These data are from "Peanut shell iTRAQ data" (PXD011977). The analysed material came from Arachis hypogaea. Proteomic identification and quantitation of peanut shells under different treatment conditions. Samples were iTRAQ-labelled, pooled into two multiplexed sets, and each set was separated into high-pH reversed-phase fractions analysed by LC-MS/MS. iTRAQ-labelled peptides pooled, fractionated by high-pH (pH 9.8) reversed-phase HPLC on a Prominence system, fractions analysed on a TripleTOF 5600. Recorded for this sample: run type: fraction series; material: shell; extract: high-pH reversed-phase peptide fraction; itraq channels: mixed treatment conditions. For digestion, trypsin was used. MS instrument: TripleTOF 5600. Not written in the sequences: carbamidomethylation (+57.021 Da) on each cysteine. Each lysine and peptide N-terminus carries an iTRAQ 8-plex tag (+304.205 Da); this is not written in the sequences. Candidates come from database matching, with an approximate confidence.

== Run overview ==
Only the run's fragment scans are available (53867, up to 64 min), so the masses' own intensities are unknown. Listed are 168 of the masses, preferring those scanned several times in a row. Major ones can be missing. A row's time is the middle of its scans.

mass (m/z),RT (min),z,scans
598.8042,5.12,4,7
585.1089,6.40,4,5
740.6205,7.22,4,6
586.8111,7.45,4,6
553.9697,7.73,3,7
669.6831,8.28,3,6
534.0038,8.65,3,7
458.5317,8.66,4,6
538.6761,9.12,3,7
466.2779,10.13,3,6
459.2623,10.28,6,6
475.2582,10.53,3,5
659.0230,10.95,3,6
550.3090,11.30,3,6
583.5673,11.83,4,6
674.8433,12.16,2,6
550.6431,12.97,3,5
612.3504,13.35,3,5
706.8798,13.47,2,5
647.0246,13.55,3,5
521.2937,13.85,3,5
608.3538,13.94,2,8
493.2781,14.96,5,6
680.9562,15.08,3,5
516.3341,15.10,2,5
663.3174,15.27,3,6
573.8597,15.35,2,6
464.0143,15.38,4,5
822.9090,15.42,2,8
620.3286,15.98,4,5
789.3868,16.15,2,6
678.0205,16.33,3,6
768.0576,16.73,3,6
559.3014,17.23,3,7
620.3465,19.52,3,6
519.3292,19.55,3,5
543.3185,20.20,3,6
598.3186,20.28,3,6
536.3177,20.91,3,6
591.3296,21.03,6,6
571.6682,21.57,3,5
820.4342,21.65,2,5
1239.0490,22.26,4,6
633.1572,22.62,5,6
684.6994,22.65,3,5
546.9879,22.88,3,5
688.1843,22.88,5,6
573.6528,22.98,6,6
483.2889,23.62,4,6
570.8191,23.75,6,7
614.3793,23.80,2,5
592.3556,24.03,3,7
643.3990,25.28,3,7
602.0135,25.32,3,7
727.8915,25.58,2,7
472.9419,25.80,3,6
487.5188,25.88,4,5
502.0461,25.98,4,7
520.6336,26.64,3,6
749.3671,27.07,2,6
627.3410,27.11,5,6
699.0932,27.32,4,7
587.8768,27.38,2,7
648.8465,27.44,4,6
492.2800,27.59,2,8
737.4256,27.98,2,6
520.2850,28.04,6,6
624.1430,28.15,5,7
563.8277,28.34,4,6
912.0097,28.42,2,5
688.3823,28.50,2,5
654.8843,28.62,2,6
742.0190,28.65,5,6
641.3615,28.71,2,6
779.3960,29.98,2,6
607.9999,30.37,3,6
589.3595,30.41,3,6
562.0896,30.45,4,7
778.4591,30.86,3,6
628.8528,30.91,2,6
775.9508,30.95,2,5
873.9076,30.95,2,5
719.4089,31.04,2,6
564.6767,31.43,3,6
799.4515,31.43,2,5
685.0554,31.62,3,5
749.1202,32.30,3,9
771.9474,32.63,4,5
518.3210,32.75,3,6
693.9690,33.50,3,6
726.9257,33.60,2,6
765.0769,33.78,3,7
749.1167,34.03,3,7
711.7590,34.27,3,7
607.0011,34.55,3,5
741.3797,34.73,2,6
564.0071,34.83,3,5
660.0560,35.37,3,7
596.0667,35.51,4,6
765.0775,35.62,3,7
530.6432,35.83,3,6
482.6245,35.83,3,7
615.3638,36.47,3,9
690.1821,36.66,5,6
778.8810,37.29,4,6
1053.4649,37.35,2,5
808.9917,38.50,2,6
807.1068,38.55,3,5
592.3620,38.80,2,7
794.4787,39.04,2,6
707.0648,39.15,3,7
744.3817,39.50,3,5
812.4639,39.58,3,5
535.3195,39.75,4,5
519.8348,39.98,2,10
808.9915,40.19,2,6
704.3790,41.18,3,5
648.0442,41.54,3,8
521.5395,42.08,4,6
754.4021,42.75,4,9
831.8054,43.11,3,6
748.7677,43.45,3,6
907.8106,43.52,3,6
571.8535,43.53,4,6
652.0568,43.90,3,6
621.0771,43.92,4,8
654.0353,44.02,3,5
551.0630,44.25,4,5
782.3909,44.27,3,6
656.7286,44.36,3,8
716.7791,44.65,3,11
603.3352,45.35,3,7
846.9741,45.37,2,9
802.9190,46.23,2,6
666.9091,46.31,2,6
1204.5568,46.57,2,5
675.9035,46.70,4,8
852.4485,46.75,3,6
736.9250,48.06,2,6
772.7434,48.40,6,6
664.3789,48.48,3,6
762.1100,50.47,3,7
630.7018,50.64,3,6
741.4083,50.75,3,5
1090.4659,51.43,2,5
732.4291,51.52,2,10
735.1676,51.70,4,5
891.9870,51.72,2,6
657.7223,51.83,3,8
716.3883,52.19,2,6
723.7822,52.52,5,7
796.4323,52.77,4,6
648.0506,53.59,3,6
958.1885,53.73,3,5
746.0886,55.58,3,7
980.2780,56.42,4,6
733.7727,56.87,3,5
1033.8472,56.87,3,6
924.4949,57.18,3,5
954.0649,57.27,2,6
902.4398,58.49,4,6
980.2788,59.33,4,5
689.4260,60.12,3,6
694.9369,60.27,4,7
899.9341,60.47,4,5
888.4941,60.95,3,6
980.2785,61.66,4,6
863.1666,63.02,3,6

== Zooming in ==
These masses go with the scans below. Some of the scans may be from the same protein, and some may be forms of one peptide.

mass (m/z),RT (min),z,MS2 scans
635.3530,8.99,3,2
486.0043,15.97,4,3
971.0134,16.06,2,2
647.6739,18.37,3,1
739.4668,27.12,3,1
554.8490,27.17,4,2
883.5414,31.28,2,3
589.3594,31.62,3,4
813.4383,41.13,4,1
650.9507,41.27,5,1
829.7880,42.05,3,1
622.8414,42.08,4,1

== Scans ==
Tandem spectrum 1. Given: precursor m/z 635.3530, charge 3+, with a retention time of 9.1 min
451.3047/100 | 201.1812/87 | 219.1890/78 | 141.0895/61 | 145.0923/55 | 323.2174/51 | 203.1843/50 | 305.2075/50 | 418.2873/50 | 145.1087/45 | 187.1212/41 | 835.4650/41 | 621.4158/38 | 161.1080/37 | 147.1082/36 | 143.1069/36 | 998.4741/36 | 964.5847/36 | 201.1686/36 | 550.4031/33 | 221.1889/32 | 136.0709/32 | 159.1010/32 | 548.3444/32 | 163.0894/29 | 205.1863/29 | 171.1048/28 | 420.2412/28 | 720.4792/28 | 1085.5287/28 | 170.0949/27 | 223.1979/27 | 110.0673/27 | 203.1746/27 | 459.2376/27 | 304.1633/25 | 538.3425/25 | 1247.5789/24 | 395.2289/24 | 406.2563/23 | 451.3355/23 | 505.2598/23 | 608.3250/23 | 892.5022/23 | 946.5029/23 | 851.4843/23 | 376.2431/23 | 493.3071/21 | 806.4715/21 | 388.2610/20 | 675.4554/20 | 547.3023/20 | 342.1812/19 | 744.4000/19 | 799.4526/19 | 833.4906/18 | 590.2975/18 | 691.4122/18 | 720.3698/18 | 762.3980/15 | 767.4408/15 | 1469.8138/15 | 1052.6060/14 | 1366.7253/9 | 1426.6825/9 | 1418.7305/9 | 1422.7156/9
Peak labels: no assignments
Top hit: unassigned

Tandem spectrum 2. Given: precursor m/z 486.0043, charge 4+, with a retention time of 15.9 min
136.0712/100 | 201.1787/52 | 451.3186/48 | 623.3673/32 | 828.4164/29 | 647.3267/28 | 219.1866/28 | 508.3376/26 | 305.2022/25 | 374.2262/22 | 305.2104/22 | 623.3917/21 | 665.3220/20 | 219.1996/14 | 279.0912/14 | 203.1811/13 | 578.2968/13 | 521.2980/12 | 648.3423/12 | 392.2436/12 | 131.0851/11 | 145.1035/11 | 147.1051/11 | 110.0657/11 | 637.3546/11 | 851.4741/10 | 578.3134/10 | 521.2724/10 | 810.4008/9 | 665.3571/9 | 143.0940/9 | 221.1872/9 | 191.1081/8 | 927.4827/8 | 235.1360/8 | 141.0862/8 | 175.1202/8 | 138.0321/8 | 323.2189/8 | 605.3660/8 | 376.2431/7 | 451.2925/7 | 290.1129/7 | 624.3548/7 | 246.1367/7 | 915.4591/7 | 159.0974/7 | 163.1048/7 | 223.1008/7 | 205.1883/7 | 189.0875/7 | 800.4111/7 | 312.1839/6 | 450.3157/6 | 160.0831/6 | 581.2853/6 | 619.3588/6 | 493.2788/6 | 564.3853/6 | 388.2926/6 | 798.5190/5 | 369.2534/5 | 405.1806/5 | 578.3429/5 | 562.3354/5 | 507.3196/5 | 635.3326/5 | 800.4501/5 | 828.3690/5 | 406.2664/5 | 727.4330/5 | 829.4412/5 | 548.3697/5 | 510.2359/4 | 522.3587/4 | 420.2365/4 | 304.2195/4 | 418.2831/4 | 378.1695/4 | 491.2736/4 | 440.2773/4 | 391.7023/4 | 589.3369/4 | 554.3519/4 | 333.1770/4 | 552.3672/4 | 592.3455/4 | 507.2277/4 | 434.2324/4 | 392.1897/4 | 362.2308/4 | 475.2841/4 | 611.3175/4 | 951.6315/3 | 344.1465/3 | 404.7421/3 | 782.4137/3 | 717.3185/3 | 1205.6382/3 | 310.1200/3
Peak labels:
* 451.32 = y1 +K
* 508.34 = y2 +G
* 623.37 = y3 +N[Deamidated]
* 312.18 = y3²⁺
* 851.47 = y5 +DI
* 392.24 = b1 +S
* 578.31 = b3 +EG
* 828.42 = b5 +SY
* 927.48 = b6 +V
* 647.33 = b4-H2O
* 810.40 = b5-H2O
* 800.41 = a5
* 344.15 = int(DIN[Deamidated])
* 378.17 = int(VYD)
* 305.21 = intact tag
Top hit: SEGSYVYDIN[Deamidated]GK
Est. probability: 0.99
Other contenders: none close
Source protein: Uncharacterized protein (Ahy_B03g067675, A0A445A7Q0)

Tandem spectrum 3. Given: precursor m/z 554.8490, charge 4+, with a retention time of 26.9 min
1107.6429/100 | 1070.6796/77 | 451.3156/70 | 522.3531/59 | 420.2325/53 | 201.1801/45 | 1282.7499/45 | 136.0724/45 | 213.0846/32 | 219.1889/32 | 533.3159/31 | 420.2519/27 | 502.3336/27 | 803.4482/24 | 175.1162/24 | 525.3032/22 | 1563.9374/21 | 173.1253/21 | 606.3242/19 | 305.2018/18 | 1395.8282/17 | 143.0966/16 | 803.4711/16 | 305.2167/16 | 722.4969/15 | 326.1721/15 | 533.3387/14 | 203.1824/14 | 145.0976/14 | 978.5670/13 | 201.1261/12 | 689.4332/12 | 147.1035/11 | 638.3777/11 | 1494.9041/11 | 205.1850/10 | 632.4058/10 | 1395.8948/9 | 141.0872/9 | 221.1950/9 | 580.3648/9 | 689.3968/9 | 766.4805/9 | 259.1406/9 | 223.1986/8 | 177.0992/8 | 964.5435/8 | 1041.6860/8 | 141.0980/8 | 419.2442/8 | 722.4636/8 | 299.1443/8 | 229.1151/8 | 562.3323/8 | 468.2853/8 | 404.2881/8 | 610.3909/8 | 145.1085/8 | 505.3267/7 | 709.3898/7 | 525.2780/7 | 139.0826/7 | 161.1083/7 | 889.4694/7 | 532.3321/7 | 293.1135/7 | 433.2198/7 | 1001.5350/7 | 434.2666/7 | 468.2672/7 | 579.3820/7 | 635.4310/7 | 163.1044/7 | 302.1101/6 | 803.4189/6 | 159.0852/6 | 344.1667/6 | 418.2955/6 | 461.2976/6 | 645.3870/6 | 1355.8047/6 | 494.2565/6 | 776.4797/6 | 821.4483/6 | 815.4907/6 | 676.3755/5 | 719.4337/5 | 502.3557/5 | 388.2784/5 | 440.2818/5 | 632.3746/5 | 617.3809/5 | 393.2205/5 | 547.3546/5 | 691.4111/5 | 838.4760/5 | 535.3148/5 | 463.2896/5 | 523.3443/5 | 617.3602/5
Peak labels:
* 451.32 = y1 +K
* 522.35 = y2 +A
* 635.43 = y3 +L
* 722.46 = y4 +S
* 468.27 = b1 +Y
* 525.30 = b2 +G
* 638.38 = b3 +I
* 1070.68 = b4 +K
* 1282.75 = b6 +PD
* 1395.83 = b7 +L
* 1494.90 = b8 +V
* 505.33 = y2-NH3
* 689.43 = b7-H2O²⁺
* 1563.94 = b9-H2O
* 440.28 = a1
* 610.39 = a3
* 645.39 = int(KPD)
* 136.07 = imm Y
Top hit: YGIKPDLVSLAK
Est. probability: 0.99
Other contenders: none close
Source protein: Uncharacterized protein (Ahy_B03g067675, A0A445A7Q0)

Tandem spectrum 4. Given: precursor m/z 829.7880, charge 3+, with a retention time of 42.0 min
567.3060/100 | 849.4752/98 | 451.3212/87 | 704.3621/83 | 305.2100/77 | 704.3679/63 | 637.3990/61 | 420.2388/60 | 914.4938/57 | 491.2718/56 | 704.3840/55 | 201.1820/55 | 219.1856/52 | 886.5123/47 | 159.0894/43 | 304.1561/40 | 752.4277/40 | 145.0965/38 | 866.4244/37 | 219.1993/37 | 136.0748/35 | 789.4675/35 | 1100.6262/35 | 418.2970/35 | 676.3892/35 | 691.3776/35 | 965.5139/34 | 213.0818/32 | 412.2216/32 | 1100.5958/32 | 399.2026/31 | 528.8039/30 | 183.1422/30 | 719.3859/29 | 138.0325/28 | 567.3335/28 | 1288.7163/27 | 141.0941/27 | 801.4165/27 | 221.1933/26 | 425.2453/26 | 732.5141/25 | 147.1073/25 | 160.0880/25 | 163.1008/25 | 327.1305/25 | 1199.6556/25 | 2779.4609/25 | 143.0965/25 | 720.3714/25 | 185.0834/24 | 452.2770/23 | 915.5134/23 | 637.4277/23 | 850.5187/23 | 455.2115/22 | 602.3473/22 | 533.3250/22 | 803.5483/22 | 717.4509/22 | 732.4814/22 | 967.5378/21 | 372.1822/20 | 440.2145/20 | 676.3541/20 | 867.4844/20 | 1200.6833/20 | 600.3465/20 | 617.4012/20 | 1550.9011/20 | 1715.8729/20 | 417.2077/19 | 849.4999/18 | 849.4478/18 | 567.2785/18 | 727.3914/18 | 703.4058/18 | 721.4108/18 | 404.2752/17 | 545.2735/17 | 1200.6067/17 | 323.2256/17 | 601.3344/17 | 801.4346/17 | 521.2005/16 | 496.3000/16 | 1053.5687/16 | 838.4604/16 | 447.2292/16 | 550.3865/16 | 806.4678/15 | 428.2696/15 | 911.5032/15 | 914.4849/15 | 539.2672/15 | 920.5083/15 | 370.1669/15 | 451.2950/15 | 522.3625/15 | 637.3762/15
Peak labels:
* 451.32 = y1 +K
* 637.40 = y2 +W
* 752.43 = y3 +D
* 849.48 = y4 +P
* 425.25 = y4²⁺
* 452.28 = b1 +F
* 567.31 = b2 +D
* 704.37 = b3 +H
* 801.42 = b4 +P
* 914.49 = b5 +I
* 1100.60 = b6 +W
* 1199.66 = b7 +V
* 886.51 = a5
* 327.13 = int(PDGG)
* 440.21 = int(PDGGI)
* 159.09 = imm W
Top hit: FDHPIWVPDGGIPDWK
Est. probability: 0.99
Other contenders: none close
Source protein: C3H1-type domain-containing protein (Ahy_B08g090234, A0A444XZS1)

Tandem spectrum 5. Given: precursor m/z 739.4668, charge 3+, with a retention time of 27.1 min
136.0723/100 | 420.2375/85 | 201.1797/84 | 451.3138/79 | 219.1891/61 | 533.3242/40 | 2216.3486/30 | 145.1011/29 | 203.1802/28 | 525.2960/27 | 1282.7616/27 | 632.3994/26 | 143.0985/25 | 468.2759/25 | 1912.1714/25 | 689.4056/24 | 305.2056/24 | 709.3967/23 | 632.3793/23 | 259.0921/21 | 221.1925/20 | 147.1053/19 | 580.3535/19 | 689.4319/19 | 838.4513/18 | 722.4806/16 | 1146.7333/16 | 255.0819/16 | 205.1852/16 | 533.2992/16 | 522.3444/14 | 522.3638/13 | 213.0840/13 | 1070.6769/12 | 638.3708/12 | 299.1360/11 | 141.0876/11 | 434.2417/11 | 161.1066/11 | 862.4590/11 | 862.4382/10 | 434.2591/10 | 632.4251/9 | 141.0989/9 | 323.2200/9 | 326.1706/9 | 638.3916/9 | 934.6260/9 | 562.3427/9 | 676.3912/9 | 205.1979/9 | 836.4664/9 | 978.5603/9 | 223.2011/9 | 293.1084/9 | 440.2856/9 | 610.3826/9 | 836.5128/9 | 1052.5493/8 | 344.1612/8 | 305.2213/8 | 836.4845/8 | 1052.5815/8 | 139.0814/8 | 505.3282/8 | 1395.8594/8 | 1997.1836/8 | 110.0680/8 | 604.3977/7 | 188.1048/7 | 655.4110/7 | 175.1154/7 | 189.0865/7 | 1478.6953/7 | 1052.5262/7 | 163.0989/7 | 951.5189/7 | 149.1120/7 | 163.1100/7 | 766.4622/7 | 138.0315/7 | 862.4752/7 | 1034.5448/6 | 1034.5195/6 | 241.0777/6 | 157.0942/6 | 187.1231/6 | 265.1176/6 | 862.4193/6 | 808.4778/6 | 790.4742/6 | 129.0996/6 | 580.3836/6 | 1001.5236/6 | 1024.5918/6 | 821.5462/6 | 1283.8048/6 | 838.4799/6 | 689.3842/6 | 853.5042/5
The same neutral mass as scan 3, in a different charge state and at about the same time. Shared peaks include that scan's b1, b2, b3, b4, b6, y1, y2 and y4.
Peak labels:
* 451.31 = y1 +K
* 522.36 = y2 +A
* 722.48 = y4 +SL
* 821.55 = y5 +V
* 934.63 = y6 +L
* 468.28 = b1 +Y
* 525.30 = b2 +G
* 638.39 = b3 +I
* 1070.68 = b4 +K
* 1282.76 = b6 +PD
* 1395.86 = b7 +L
* 505.33 = y2-NH3
* 689.43 = b7-H2O²⁺
* 440.29 = a1
* 610.38 = a3
Top hit: YGIKPDLVSLAK
Est. probability: 0.99
Other contenders: none close
Source protein: Uncharacterized protein (Ahy_B03g067675, A0A445A7Q0)

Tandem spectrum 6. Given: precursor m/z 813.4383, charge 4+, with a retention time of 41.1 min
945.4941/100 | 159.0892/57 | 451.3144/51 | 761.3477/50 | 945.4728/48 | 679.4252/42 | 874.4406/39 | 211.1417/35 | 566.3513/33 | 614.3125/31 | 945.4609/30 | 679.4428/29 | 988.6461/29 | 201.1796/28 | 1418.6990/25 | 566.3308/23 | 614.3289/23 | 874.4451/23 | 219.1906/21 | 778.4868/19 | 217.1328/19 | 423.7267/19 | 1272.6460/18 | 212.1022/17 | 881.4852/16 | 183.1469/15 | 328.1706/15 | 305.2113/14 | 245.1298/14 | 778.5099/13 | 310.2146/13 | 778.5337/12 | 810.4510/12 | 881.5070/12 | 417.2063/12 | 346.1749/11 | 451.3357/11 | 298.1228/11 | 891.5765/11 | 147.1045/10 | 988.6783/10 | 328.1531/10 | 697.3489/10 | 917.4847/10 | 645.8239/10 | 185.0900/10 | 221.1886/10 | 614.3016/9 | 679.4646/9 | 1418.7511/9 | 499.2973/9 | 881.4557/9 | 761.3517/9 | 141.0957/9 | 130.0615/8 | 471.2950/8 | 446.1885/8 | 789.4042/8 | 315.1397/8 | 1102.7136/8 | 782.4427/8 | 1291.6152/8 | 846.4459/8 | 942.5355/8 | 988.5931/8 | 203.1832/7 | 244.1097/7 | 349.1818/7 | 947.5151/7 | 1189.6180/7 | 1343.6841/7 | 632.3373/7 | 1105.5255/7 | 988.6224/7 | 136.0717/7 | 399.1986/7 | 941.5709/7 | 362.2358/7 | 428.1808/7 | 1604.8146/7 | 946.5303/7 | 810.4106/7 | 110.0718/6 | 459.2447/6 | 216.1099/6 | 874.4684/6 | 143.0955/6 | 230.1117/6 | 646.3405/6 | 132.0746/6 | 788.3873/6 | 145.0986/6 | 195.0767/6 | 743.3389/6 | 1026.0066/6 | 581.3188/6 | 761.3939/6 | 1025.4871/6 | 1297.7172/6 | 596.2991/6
Peak labels:
* 451.31 = y1 +K
* 566.35 = y2 +D
* 679.43 = y3 +I
* 778.49 = y4 +V
* 891.58 = y5 +L
* 988.65 = y6 +P
* 362.24 = b1 +G
* 499.30 = b2 +H
* 614.31 = b3 +D
* 761.35 = b4 +M[Oxidation]
* 874.44 = b5 +L
* 945.47 = b6 +A
* 1189.62 = b8 +PF
* 645.82 = b9²⁺ +T
* 1418.70 = b11 +AG
* 1604.81 = b12 +W
* 1025.49 = b16²⁺
* 596.30 = b3-H2O
* 743.34 = b4-H2O
* 1272.65 = b9-H2O
* 1343.68 = b10-H2O
* 471.30 = a2
* 846.45 = a5
* 917.48 = a6
* 212.10 = int(TAG-H2O)
* 230.11 = int(TAG)
* 346.17 = int(PFT)
* 446.19 = int(QTTD)
* 110.07 = imm H
* 159.09 = imm W
* 305.21 = intact tag
Top hit: GHDM[Oxidation]LAPFTAGWQTTDVNPLVIDK
Est. probability: 0.99
Other contenders: none close
Source protein: Uncharacterized protein (Ahy_B03g067675, A0A445A7Q0)

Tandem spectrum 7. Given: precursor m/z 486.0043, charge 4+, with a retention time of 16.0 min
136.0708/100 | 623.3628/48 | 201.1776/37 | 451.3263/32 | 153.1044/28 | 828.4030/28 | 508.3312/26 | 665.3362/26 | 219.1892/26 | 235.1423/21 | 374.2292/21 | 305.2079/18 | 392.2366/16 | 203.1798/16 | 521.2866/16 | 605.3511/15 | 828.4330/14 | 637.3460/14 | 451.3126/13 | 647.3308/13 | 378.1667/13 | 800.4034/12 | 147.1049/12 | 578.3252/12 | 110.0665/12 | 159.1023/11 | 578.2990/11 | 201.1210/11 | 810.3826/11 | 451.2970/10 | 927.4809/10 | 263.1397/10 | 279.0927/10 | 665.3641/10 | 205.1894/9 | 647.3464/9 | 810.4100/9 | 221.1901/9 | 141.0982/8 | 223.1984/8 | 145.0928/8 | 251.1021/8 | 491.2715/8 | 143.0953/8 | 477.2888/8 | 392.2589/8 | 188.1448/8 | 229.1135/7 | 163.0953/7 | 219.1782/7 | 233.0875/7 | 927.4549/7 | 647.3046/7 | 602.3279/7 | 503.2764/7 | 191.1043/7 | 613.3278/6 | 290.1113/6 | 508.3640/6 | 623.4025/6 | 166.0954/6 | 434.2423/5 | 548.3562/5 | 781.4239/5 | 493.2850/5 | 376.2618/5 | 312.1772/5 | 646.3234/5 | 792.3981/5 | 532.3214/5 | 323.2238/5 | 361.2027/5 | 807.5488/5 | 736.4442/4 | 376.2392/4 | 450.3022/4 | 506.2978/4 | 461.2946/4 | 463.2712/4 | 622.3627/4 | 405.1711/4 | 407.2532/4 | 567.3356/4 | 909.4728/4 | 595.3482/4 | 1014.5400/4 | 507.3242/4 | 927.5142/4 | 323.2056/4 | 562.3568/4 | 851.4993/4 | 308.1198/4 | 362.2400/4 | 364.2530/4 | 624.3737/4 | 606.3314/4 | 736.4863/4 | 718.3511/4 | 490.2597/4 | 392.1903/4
The same precursor as scan 2 and at about the same time. The peaks in common include scan 2's b1, b3, b5, b6, y1, y2 and y3.
Peak labels:
* 451.31 = y1 +K
* 508.33 = y2 +G
* 623.36 = y3 +N[Deamidated]
* 736.44 = y4 +I
* 1014.54 = y6 +YD
* 392.24 = b1 +S
* 521.29 = b2 +E
* 578.30 = b3 +G
* 665.34 = b4 +S
* 828.40 = b5 +Y
* 927.48 = b6 +V
* 605.35 = y3-H2O
* 606.33 = y3-NH3
* 503.28 = b2-H2O
* 647.33 = b4-H2O
* 810.38 = b5-H2O
* 909.47 = b6-H2O
* 364.25 = a1
* 493.29 = a2
* 637.35 = a4
* 800.40 = a5
* 290.11 = int(GSY-H2O)
* 308.12 = int(GSY)
* 378.17 = int(VYD)
* 305.21 = intact tag
Top hit: SEGSYVYDIN[Deamidated]GK
Est. probability: 0.99
Other contenders: none close
Source protein: Uncharacterized protein (Ahy_B03g067675, A0A445A7Q0)

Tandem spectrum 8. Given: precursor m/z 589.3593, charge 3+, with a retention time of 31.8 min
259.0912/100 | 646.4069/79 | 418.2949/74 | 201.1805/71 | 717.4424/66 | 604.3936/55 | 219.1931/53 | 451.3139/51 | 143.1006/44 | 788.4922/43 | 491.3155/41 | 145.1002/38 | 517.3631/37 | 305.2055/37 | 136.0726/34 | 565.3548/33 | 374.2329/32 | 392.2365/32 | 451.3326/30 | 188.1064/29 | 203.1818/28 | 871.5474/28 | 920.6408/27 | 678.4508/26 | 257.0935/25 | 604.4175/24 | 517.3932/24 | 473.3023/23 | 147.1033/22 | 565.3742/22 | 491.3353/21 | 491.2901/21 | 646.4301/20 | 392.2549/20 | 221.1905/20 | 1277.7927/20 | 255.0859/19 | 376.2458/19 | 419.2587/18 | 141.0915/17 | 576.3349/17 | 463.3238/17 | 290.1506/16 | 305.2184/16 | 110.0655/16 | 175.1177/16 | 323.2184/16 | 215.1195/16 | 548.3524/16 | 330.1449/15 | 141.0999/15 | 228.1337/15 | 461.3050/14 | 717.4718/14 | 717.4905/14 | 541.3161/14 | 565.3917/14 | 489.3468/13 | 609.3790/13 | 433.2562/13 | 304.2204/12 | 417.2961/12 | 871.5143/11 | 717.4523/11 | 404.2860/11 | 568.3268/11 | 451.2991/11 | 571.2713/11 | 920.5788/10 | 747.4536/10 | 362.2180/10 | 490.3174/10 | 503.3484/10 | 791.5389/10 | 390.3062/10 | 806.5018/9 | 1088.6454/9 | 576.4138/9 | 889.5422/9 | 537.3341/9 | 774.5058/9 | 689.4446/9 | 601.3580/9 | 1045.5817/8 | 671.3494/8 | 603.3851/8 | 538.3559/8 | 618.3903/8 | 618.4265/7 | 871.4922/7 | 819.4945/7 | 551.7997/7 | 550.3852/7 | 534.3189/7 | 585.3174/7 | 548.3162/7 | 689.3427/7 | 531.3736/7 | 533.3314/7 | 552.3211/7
Peak labels:
* 451.31 = y1 +K
* 565.35 = y2 +N
* 678.45 = y3 +L
* 806.50 = y4 +Q
* 418.29 = b1 +L
* 517.36 = b2 +V
* 646.41 = b3 +E
* 717.44 = b4 +A
* 788.49 = b5 +A
* 889.54 = b6 +T
* 1088.65 = b8 +AQ
* 552.32 = y8-NH3²⁺
* 871.51 = b6-H2O
* 390.31 = a1
* 689.44 = a4
Top hit: LVEAATAQLNK
Est. probability: 0.99
Other contenders: none close
Source protein: Uncharacterized protein (Ahy_B03g067675, A0A445A7Q0)

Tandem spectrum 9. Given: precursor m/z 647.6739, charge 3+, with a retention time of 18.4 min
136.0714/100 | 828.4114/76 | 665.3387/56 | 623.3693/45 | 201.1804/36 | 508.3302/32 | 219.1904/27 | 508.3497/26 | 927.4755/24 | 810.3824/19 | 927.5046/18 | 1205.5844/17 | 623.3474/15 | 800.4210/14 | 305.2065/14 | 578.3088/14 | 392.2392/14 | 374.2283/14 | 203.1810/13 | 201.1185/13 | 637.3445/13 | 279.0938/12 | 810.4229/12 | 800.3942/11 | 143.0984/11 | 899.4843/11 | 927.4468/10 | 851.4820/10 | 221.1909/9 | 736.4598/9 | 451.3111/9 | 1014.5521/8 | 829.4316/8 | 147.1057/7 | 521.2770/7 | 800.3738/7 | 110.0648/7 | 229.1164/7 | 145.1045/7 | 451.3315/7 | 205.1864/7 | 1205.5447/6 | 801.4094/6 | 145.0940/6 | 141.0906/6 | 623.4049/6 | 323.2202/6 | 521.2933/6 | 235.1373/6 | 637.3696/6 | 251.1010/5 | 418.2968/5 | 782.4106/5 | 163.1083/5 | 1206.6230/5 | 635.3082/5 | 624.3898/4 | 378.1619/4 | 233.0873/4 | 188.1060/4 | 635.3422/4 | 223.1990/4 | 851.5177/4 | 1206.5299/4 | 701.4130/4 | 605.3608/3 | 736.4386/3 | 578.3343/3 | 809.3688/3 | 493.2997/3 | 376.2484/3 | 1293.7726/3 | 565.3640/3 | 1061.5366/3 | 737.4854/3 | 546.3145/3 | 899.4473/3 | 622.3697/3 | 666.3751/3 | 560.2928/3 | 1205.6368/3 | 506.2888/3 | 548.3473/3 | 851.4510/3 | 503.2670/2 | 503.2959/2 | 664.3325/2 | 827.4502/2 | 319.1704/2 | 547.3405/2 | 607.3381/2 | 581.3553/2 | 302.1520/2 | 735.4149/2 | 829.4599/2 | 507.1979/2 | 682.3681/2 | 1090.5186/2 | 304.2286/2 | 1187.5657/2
Same neutral mass as scan 2, at another charge, but 2 min later. Shared peaks include scan 2's b1, b3, b5, b6, y1, y2, y3 and y5.
Peak labels:
* 451.31 = y1 +K
* 508.33 = y2 +G
* 623.37 = y3 +N[Deamidated]
* 736.46 = y4 +I
* 851.48 = y5 +D
* 1014.55 = y6 +Y
* 682.37 = y9²⁺ +SYV
* 392.24 = b1 +S
* 521.29 = b2 +E
* 578.31 = b3 +G
* 665.34 = b4 +S
* 828.41 = b5 +Y
* 927.48 = b6 +V
* 1090.52 = b7 +Y
* 1205.54 = b8 +D
* 605.36 = y3-H2O
* 503.27 = b2-H2O
* 560.29 = b3-H2O
* 810.38 = b5-H2O
* 1187.57 = b8-H2O
* 493.30 = a2
* 637.34 = a4
* 899.48 = a6
Top hit: SEGSYVYDIN[Deamidated]GK
Est. probability: 0.99
Other contenders: none close
Source protein: Uncharacterized protein (Ahy_B03g067675, A0A445A7Q0)

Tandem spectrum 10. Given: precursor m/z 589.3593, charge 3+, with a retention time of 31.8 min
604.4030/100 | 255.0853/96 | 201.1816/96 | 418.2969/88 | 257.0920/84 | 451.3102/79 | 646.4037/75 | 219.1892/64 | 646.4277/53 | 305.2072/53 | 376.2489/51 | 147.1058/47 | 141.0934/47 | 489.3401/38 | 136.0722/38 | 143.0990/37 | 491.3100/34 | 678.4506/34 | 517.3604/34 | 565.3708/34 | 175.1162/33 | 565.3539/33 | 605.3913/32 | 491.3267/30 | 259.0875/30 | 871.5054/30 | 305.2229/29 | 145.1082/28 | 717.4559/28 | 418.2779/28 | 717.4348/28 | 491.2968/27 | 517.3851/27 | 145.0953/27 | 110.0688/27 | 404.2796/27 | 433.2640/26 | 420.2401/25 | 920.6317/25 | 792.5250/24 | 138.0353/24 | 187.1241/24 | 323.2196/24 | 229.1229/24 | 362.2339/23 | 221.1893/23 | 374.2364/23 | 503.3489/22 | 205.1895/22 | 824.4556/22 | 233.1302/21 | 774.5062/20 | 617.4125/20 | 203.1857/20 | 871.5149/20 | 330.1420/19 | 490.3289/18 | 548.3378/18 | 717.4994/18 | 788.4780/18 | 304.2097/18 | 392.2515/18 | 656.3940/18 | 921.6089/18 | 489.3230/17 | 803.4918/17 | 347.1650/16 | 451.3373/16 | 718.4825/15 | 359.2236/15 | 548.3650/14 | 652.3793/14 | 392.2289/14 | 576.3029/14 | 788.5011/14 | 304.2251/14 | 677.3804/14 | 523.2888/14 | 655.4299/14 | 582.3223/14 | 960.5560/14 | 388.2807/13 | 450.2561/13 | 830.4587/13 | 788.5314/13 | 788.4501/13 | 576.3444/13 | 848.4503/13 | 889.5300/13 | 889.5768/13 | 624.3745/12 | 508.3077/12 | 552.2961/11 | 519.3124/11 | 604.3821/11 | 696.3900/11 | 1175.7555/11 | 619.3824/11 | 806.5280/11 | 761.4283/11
The same precursor as scan 8 and at about the same time. Recurring here: that scan's b2, b3, b4, b5, b6, y1, y2 and y3.
Peak labels:
* 451.31 = y1 +K
* 565.35 = y2 +N
* 678.45 = y3 +L
* 450.26 = y10³⁺
* 418.30 = b1 +L
* 517.36 = b2 +V
* 646.40 = b3 +E
* 717.43 = b4 +A
* 788.48 = b5 +A
* 889.53 = b6 +T
* 960.56 = b7 +A
* 548.34 = y2-NH3
* 871.51 = b6-H2O
Top hit: LVEAATAQLNK
Est. probability: 0.99
Other contenders: none close
Source protein: Uncharacterized protein (Ahy_B03g067675, A0A445A7Q0)

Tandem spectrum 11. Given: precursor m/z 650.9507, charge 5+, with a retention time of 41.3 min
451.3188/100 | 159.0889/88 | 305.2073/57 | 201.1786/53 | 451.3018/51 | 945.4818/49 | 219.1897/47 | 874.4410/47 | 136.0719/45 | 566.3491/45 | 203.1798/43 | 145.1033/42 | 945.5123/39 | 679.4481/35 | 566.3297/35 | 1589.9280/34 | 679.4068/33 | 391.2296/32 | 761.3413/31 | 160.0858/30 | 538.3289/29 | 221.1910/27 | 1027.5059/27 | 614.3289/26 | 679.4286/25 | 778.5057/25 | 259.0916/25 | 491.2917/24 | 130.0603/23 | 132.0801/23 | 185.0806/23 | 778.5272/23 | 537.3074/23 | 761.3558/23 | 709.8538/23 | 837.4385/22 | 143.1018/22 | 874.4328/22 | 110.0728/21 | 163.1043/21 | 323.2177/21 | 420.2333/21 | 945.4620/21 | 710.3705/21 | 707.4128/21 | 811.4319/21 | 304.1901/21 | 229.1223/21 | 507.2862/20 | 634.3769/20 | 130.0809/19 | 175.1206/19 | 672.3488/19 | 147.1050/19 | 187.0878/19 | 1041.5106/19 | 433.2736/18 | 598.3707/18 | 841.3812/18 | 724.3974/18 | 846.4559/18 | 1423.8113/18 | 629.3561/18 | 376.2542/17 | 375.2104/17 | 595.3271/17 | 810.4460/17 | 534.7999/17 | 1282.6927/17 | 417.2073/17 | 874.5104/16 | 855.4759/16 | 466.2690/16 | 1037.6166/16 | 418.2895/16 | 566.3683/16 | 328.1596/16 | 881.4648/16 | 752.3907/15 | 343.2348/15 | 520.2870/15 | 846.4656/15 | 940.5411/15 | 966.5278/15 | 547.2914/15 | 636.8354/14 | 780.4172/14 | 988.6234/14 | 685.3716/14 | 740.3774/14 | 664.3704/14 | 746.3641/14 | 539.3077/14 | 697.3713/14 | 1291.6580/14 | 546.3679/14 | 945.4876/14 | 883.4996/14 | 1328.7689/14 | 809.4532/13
Same neutral mass as scan 6, in a different charge state and at about the same time. The peaks in common include that scan's b4, b5, b6, y1, y2, y3 and y6.
Peak labels:
* 451.32 = y1 +K
* 566.35 = y2 +D
* 679.43 = y3 +I
* 778.51 = y4 +V
* 988.62 = y6 +PL
* 945.51 = y14²⁺
* 614.33 = b3 +GHD
* 761.36 = b4 +M[Oxidation]
* 874.44 = b5 +L
* 945.48 = b6 +A
* 709.85 = b11²⁺
* 810.45 = b5-CH4SO
* 672.35 = b10-H2O²⁺
* 110.07 = imm H
* 159.09 = imm W
Top hit: GHDM[Oxidation]LAPFTAGWQTTDVNPLVIDK
Est. probability: 0.90
Other contenders: none close
Source protein: Uncharacterized protein (Ahy_B03g067675, A0A445A7Q0)

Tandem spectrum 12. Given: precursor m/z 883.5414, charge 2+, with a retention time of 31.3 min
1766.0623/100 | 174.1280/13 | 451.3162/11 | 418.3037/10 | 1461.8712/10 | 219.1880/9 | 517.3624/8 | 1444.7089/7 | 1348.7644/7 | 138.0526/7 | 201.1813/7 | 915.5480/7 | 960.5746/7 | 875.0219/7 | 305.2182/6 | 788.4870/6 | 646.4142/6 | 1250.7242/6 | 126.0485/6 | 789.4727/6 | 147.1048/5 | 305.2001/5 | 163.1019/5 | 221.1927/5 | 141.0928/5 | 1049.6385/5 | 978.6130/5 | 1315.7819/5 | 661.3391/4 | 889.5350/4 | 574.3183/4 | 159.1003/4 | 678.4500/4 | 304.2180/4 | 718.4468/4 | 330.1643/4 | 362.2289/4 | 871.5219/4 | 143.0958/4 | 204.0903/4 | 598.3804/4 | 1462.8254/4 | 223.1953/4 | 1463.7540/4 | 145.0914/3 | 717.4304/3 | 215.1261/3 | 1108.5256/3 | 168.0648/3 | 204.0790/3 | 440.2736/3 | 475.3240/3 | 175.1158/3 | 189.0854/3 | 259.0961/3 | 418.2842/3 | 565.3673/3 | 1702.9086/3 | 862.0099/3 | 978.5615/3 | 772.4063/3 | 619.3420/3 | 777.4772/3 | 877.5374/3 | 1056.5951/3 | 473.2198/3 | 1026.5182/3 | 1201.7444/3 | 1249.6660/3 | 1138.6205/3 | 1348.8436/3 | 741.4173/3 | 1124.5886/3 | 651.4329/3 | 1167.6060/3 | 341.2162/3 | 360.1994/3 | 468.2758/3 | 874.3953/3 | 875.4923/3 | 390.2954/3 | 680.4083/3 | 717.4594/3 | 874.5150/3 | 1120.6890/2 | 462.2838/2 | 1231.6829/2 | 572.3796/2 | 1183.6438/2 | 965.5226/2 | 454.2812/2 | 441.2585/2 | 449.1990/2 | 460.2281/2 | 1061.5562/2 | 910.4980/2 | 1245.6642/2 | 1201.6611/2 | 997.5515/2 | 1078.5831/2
The same neutral mass as scan 8, in a different charge state. Shared peaks include that scan's b2, b3, b4, b5, b6, y1, y2 and y3.
Peak labels:
* 451.32 = y1 +K
* 565.37 = y2 +N
* 678.45 = y3 +L
* 877.54 = y5 +AQ
* 978.61 = y6 +T
* 1049.64 = y7 +A
* 1120.69 = y8 +A
* 1348.76 = y10 +VE
* 418.30 = b1 +L
* 517.36 = b2 +V
* 646.41 = b3 +E
* 717.46 = b4 +A
* 788.49 = b5 +A
* 889.54 = b6 +T
* 960.57 = b7 +A
* 1315.78 = b10 +QLN
* 789.47 = y4-NH3
* 1231.68 = y9-H2O
* 871.52 = b6-H2O
* 390.30 = a1
* 874.52 = p-H2O²⁺
* 875.02 = p-NH3²⁺
Top hit: LVEAATAQLNK
Est. probability: 0.99
Other contenders: none close
Source protein: Uncharacterized protein (Ahy_B03g067675, A0A445A7Q0)

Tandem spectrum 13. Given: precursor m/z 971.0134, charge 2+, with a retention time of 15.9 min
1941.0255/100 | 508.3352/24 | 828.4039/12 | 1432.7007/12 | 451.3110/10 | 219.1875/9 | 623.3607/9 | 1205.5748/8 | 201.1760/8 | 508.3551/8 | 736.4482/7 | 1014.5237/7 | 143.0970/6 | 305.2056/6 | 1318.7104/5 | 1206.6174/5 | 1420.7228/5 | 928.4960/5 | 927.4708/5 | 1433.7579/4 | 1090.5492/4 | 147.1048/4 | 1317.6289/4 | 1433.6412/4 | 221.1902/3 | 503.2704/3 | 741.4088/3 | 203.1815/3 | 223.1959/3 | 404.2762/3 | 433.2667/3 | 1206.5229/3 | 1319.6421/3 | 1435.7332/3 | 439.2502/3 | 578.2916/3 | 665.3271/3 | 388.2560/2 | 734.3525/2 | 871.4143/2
The same neutral mass as scan 9, at another charge, but 2 min earlier. The peaks in common include that scan's b5, b6, y1, y2, y3 and y4.
Peak labels:
* 451.31 = y1 +K
* 508.34 = y2 +G
* 623.36 = y3 +N[Deamidated]
* 736.45 = y4 +I
* 1014.52 = y6 +YD
* 1420.72 = y10
* 828.40 = b5
* 927.47 = b6 +V
* 1090.55 = b7 +Y
* 1205.57 = b8 +D
* 503.27 = b2-H2O
Top hit: SEGSYVYDIN[Deamidated]GK
Est. probability: 0.99
Other contenders: none close
Source protein: Uncharacterized protein (Ahy_B03g067675, A0A445A7Q0)

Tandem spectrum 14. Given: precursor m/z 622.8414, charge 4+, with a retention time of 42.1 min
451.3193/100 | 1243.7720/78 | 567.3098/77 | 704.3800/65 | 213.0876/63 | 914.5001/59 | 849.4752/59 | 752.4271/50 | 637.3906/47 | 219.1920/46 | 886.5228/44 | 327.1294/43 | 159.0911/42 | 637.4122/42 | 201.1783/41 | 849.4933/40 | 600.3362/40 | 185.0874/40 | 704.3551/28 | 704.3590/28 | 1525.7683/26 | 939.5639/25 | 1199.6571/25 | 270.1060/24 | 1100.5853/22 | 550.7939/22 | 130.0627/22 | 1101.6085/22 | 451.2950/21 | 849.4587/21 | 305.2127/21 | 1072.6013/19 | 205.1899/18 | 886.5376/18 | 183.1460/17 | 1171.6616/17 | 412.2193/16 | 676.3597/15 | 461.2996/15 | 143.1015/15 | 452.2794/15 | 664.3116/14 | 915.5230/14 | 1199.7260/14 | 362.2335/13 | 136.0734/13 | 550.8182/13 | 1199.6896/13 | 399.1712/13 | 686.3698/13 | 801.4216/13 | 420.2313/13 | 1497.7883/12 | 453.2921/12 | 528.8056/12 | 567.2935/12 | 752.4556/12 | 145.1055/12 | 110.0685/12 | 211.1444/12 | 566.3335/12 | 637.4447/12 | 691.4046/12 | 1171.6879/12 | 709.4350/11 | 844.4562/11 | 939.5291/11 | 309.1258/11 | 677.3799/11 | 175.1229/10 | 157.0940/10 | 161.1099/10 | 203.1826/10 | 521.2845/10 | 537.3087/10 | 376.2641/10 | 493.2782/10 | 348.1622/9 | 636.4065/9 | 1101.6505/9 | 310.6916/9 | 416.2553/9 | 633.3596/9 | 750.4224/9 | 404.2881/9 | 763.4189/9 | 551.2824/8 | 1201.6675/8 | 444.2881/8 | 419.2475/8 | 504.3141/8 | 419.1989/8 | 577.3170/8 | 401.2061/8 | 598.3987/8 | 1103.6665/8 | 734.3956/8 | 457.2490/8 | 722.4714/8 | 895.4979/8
Peak labels:
* 451.32 = y1 +K
* 637.39 = y2 +W
* 752.43 = y3 +D
* 849.48 = y4 +P
* 452.28 = b1 +F
* 567.31 = b2 +D
* 704.36 = b3 +H
* 801.42 = b4 +P
* 401.21 = b4²⁺
* 914.50 = b5 +I
* 1100.59 = b6 +W
* 550.79 = b6²⁺
* 1199.66 = b7 +V
* 600.34 = b7²⁺
* 1525.77 = b11
* 310.69 = y2-NH3²⁺
* 686.37 = b3-H2O
* 676.36 = a3
* 1171.66 = a7
* 270.11 = int(PDG)
* 327.13 = int(PDGG)
* 110.07 = imm H
* 159.09 = imm W
* 305.21 = intact tag
Top hit: FDHPIWVPDGGIPDWK selected as M+1
Est. probability: 0.99
Other contenders: none close
Source protein: C3H1-type domain-containing protein (Ahy_B08g090234, A0A444XZS1)

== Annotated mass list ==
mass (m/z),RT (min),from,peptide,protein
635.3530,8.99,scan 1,unassigned,-
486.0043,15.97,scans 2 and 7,SEGSYVYDIN[Deamidated]GK,Uncharacterized protein (A0A445A7Q0)
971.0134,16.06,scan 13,SEGSYVYDIN[Deamidated]GK,Uncharacterized protein (A0A445A7Q0)
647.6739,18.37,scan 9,SEGSYVYDIN[Deamidated]GK,Uncharacterized protein (A0A445A7Q0)
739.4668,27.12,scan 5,YGIKPDLVSLAK,Uncharacterized protein (A0A445A7Q0)
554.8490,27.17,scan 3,YGIKPDLVSLAK,Uncharacterized protein (A0A445A7Q0)
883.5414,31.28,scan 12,LVEAATAQLNK,Uncharacterized protein (A0A445A7Q0)
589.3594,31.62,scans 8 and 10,LVEAATAQLNK,Uncharacterized protein (A0A445A7Q0)
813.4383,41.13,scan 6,GHDM[Oxidation]LAPFTAGWQTTDVNPLVIDK,Uncharacterized protein (A0A445A7Q0)
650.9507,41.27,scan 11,GHDM[Oxidation]LAPFTAGWQTTDVNPLVIDK,Uncharacterized protein (A0A445A7Q0)
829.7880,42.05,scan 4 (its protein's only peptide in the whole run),FDHPIWVPDGGIPDWK,C3H1-type domain-containing protein (A0A444XZS1) (rests on one peptide)
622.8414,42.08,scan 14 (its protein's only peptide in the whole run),FDHPIWVPDGGIPDWK selected as M+1,C3H1-type domain-containing protein (A0A444XZS1) (rests on one peptide)

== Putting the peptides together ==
- Scans 2, 3, 5, 6, 7, 8, 9, 10, 11, 12 and 13: 4 peptides of Uncharacterized protein (Ahy_B03g067675, A0A445A7Q0). These scans cover residues 119-154, 175-185 and 399-410 of its 615 residues.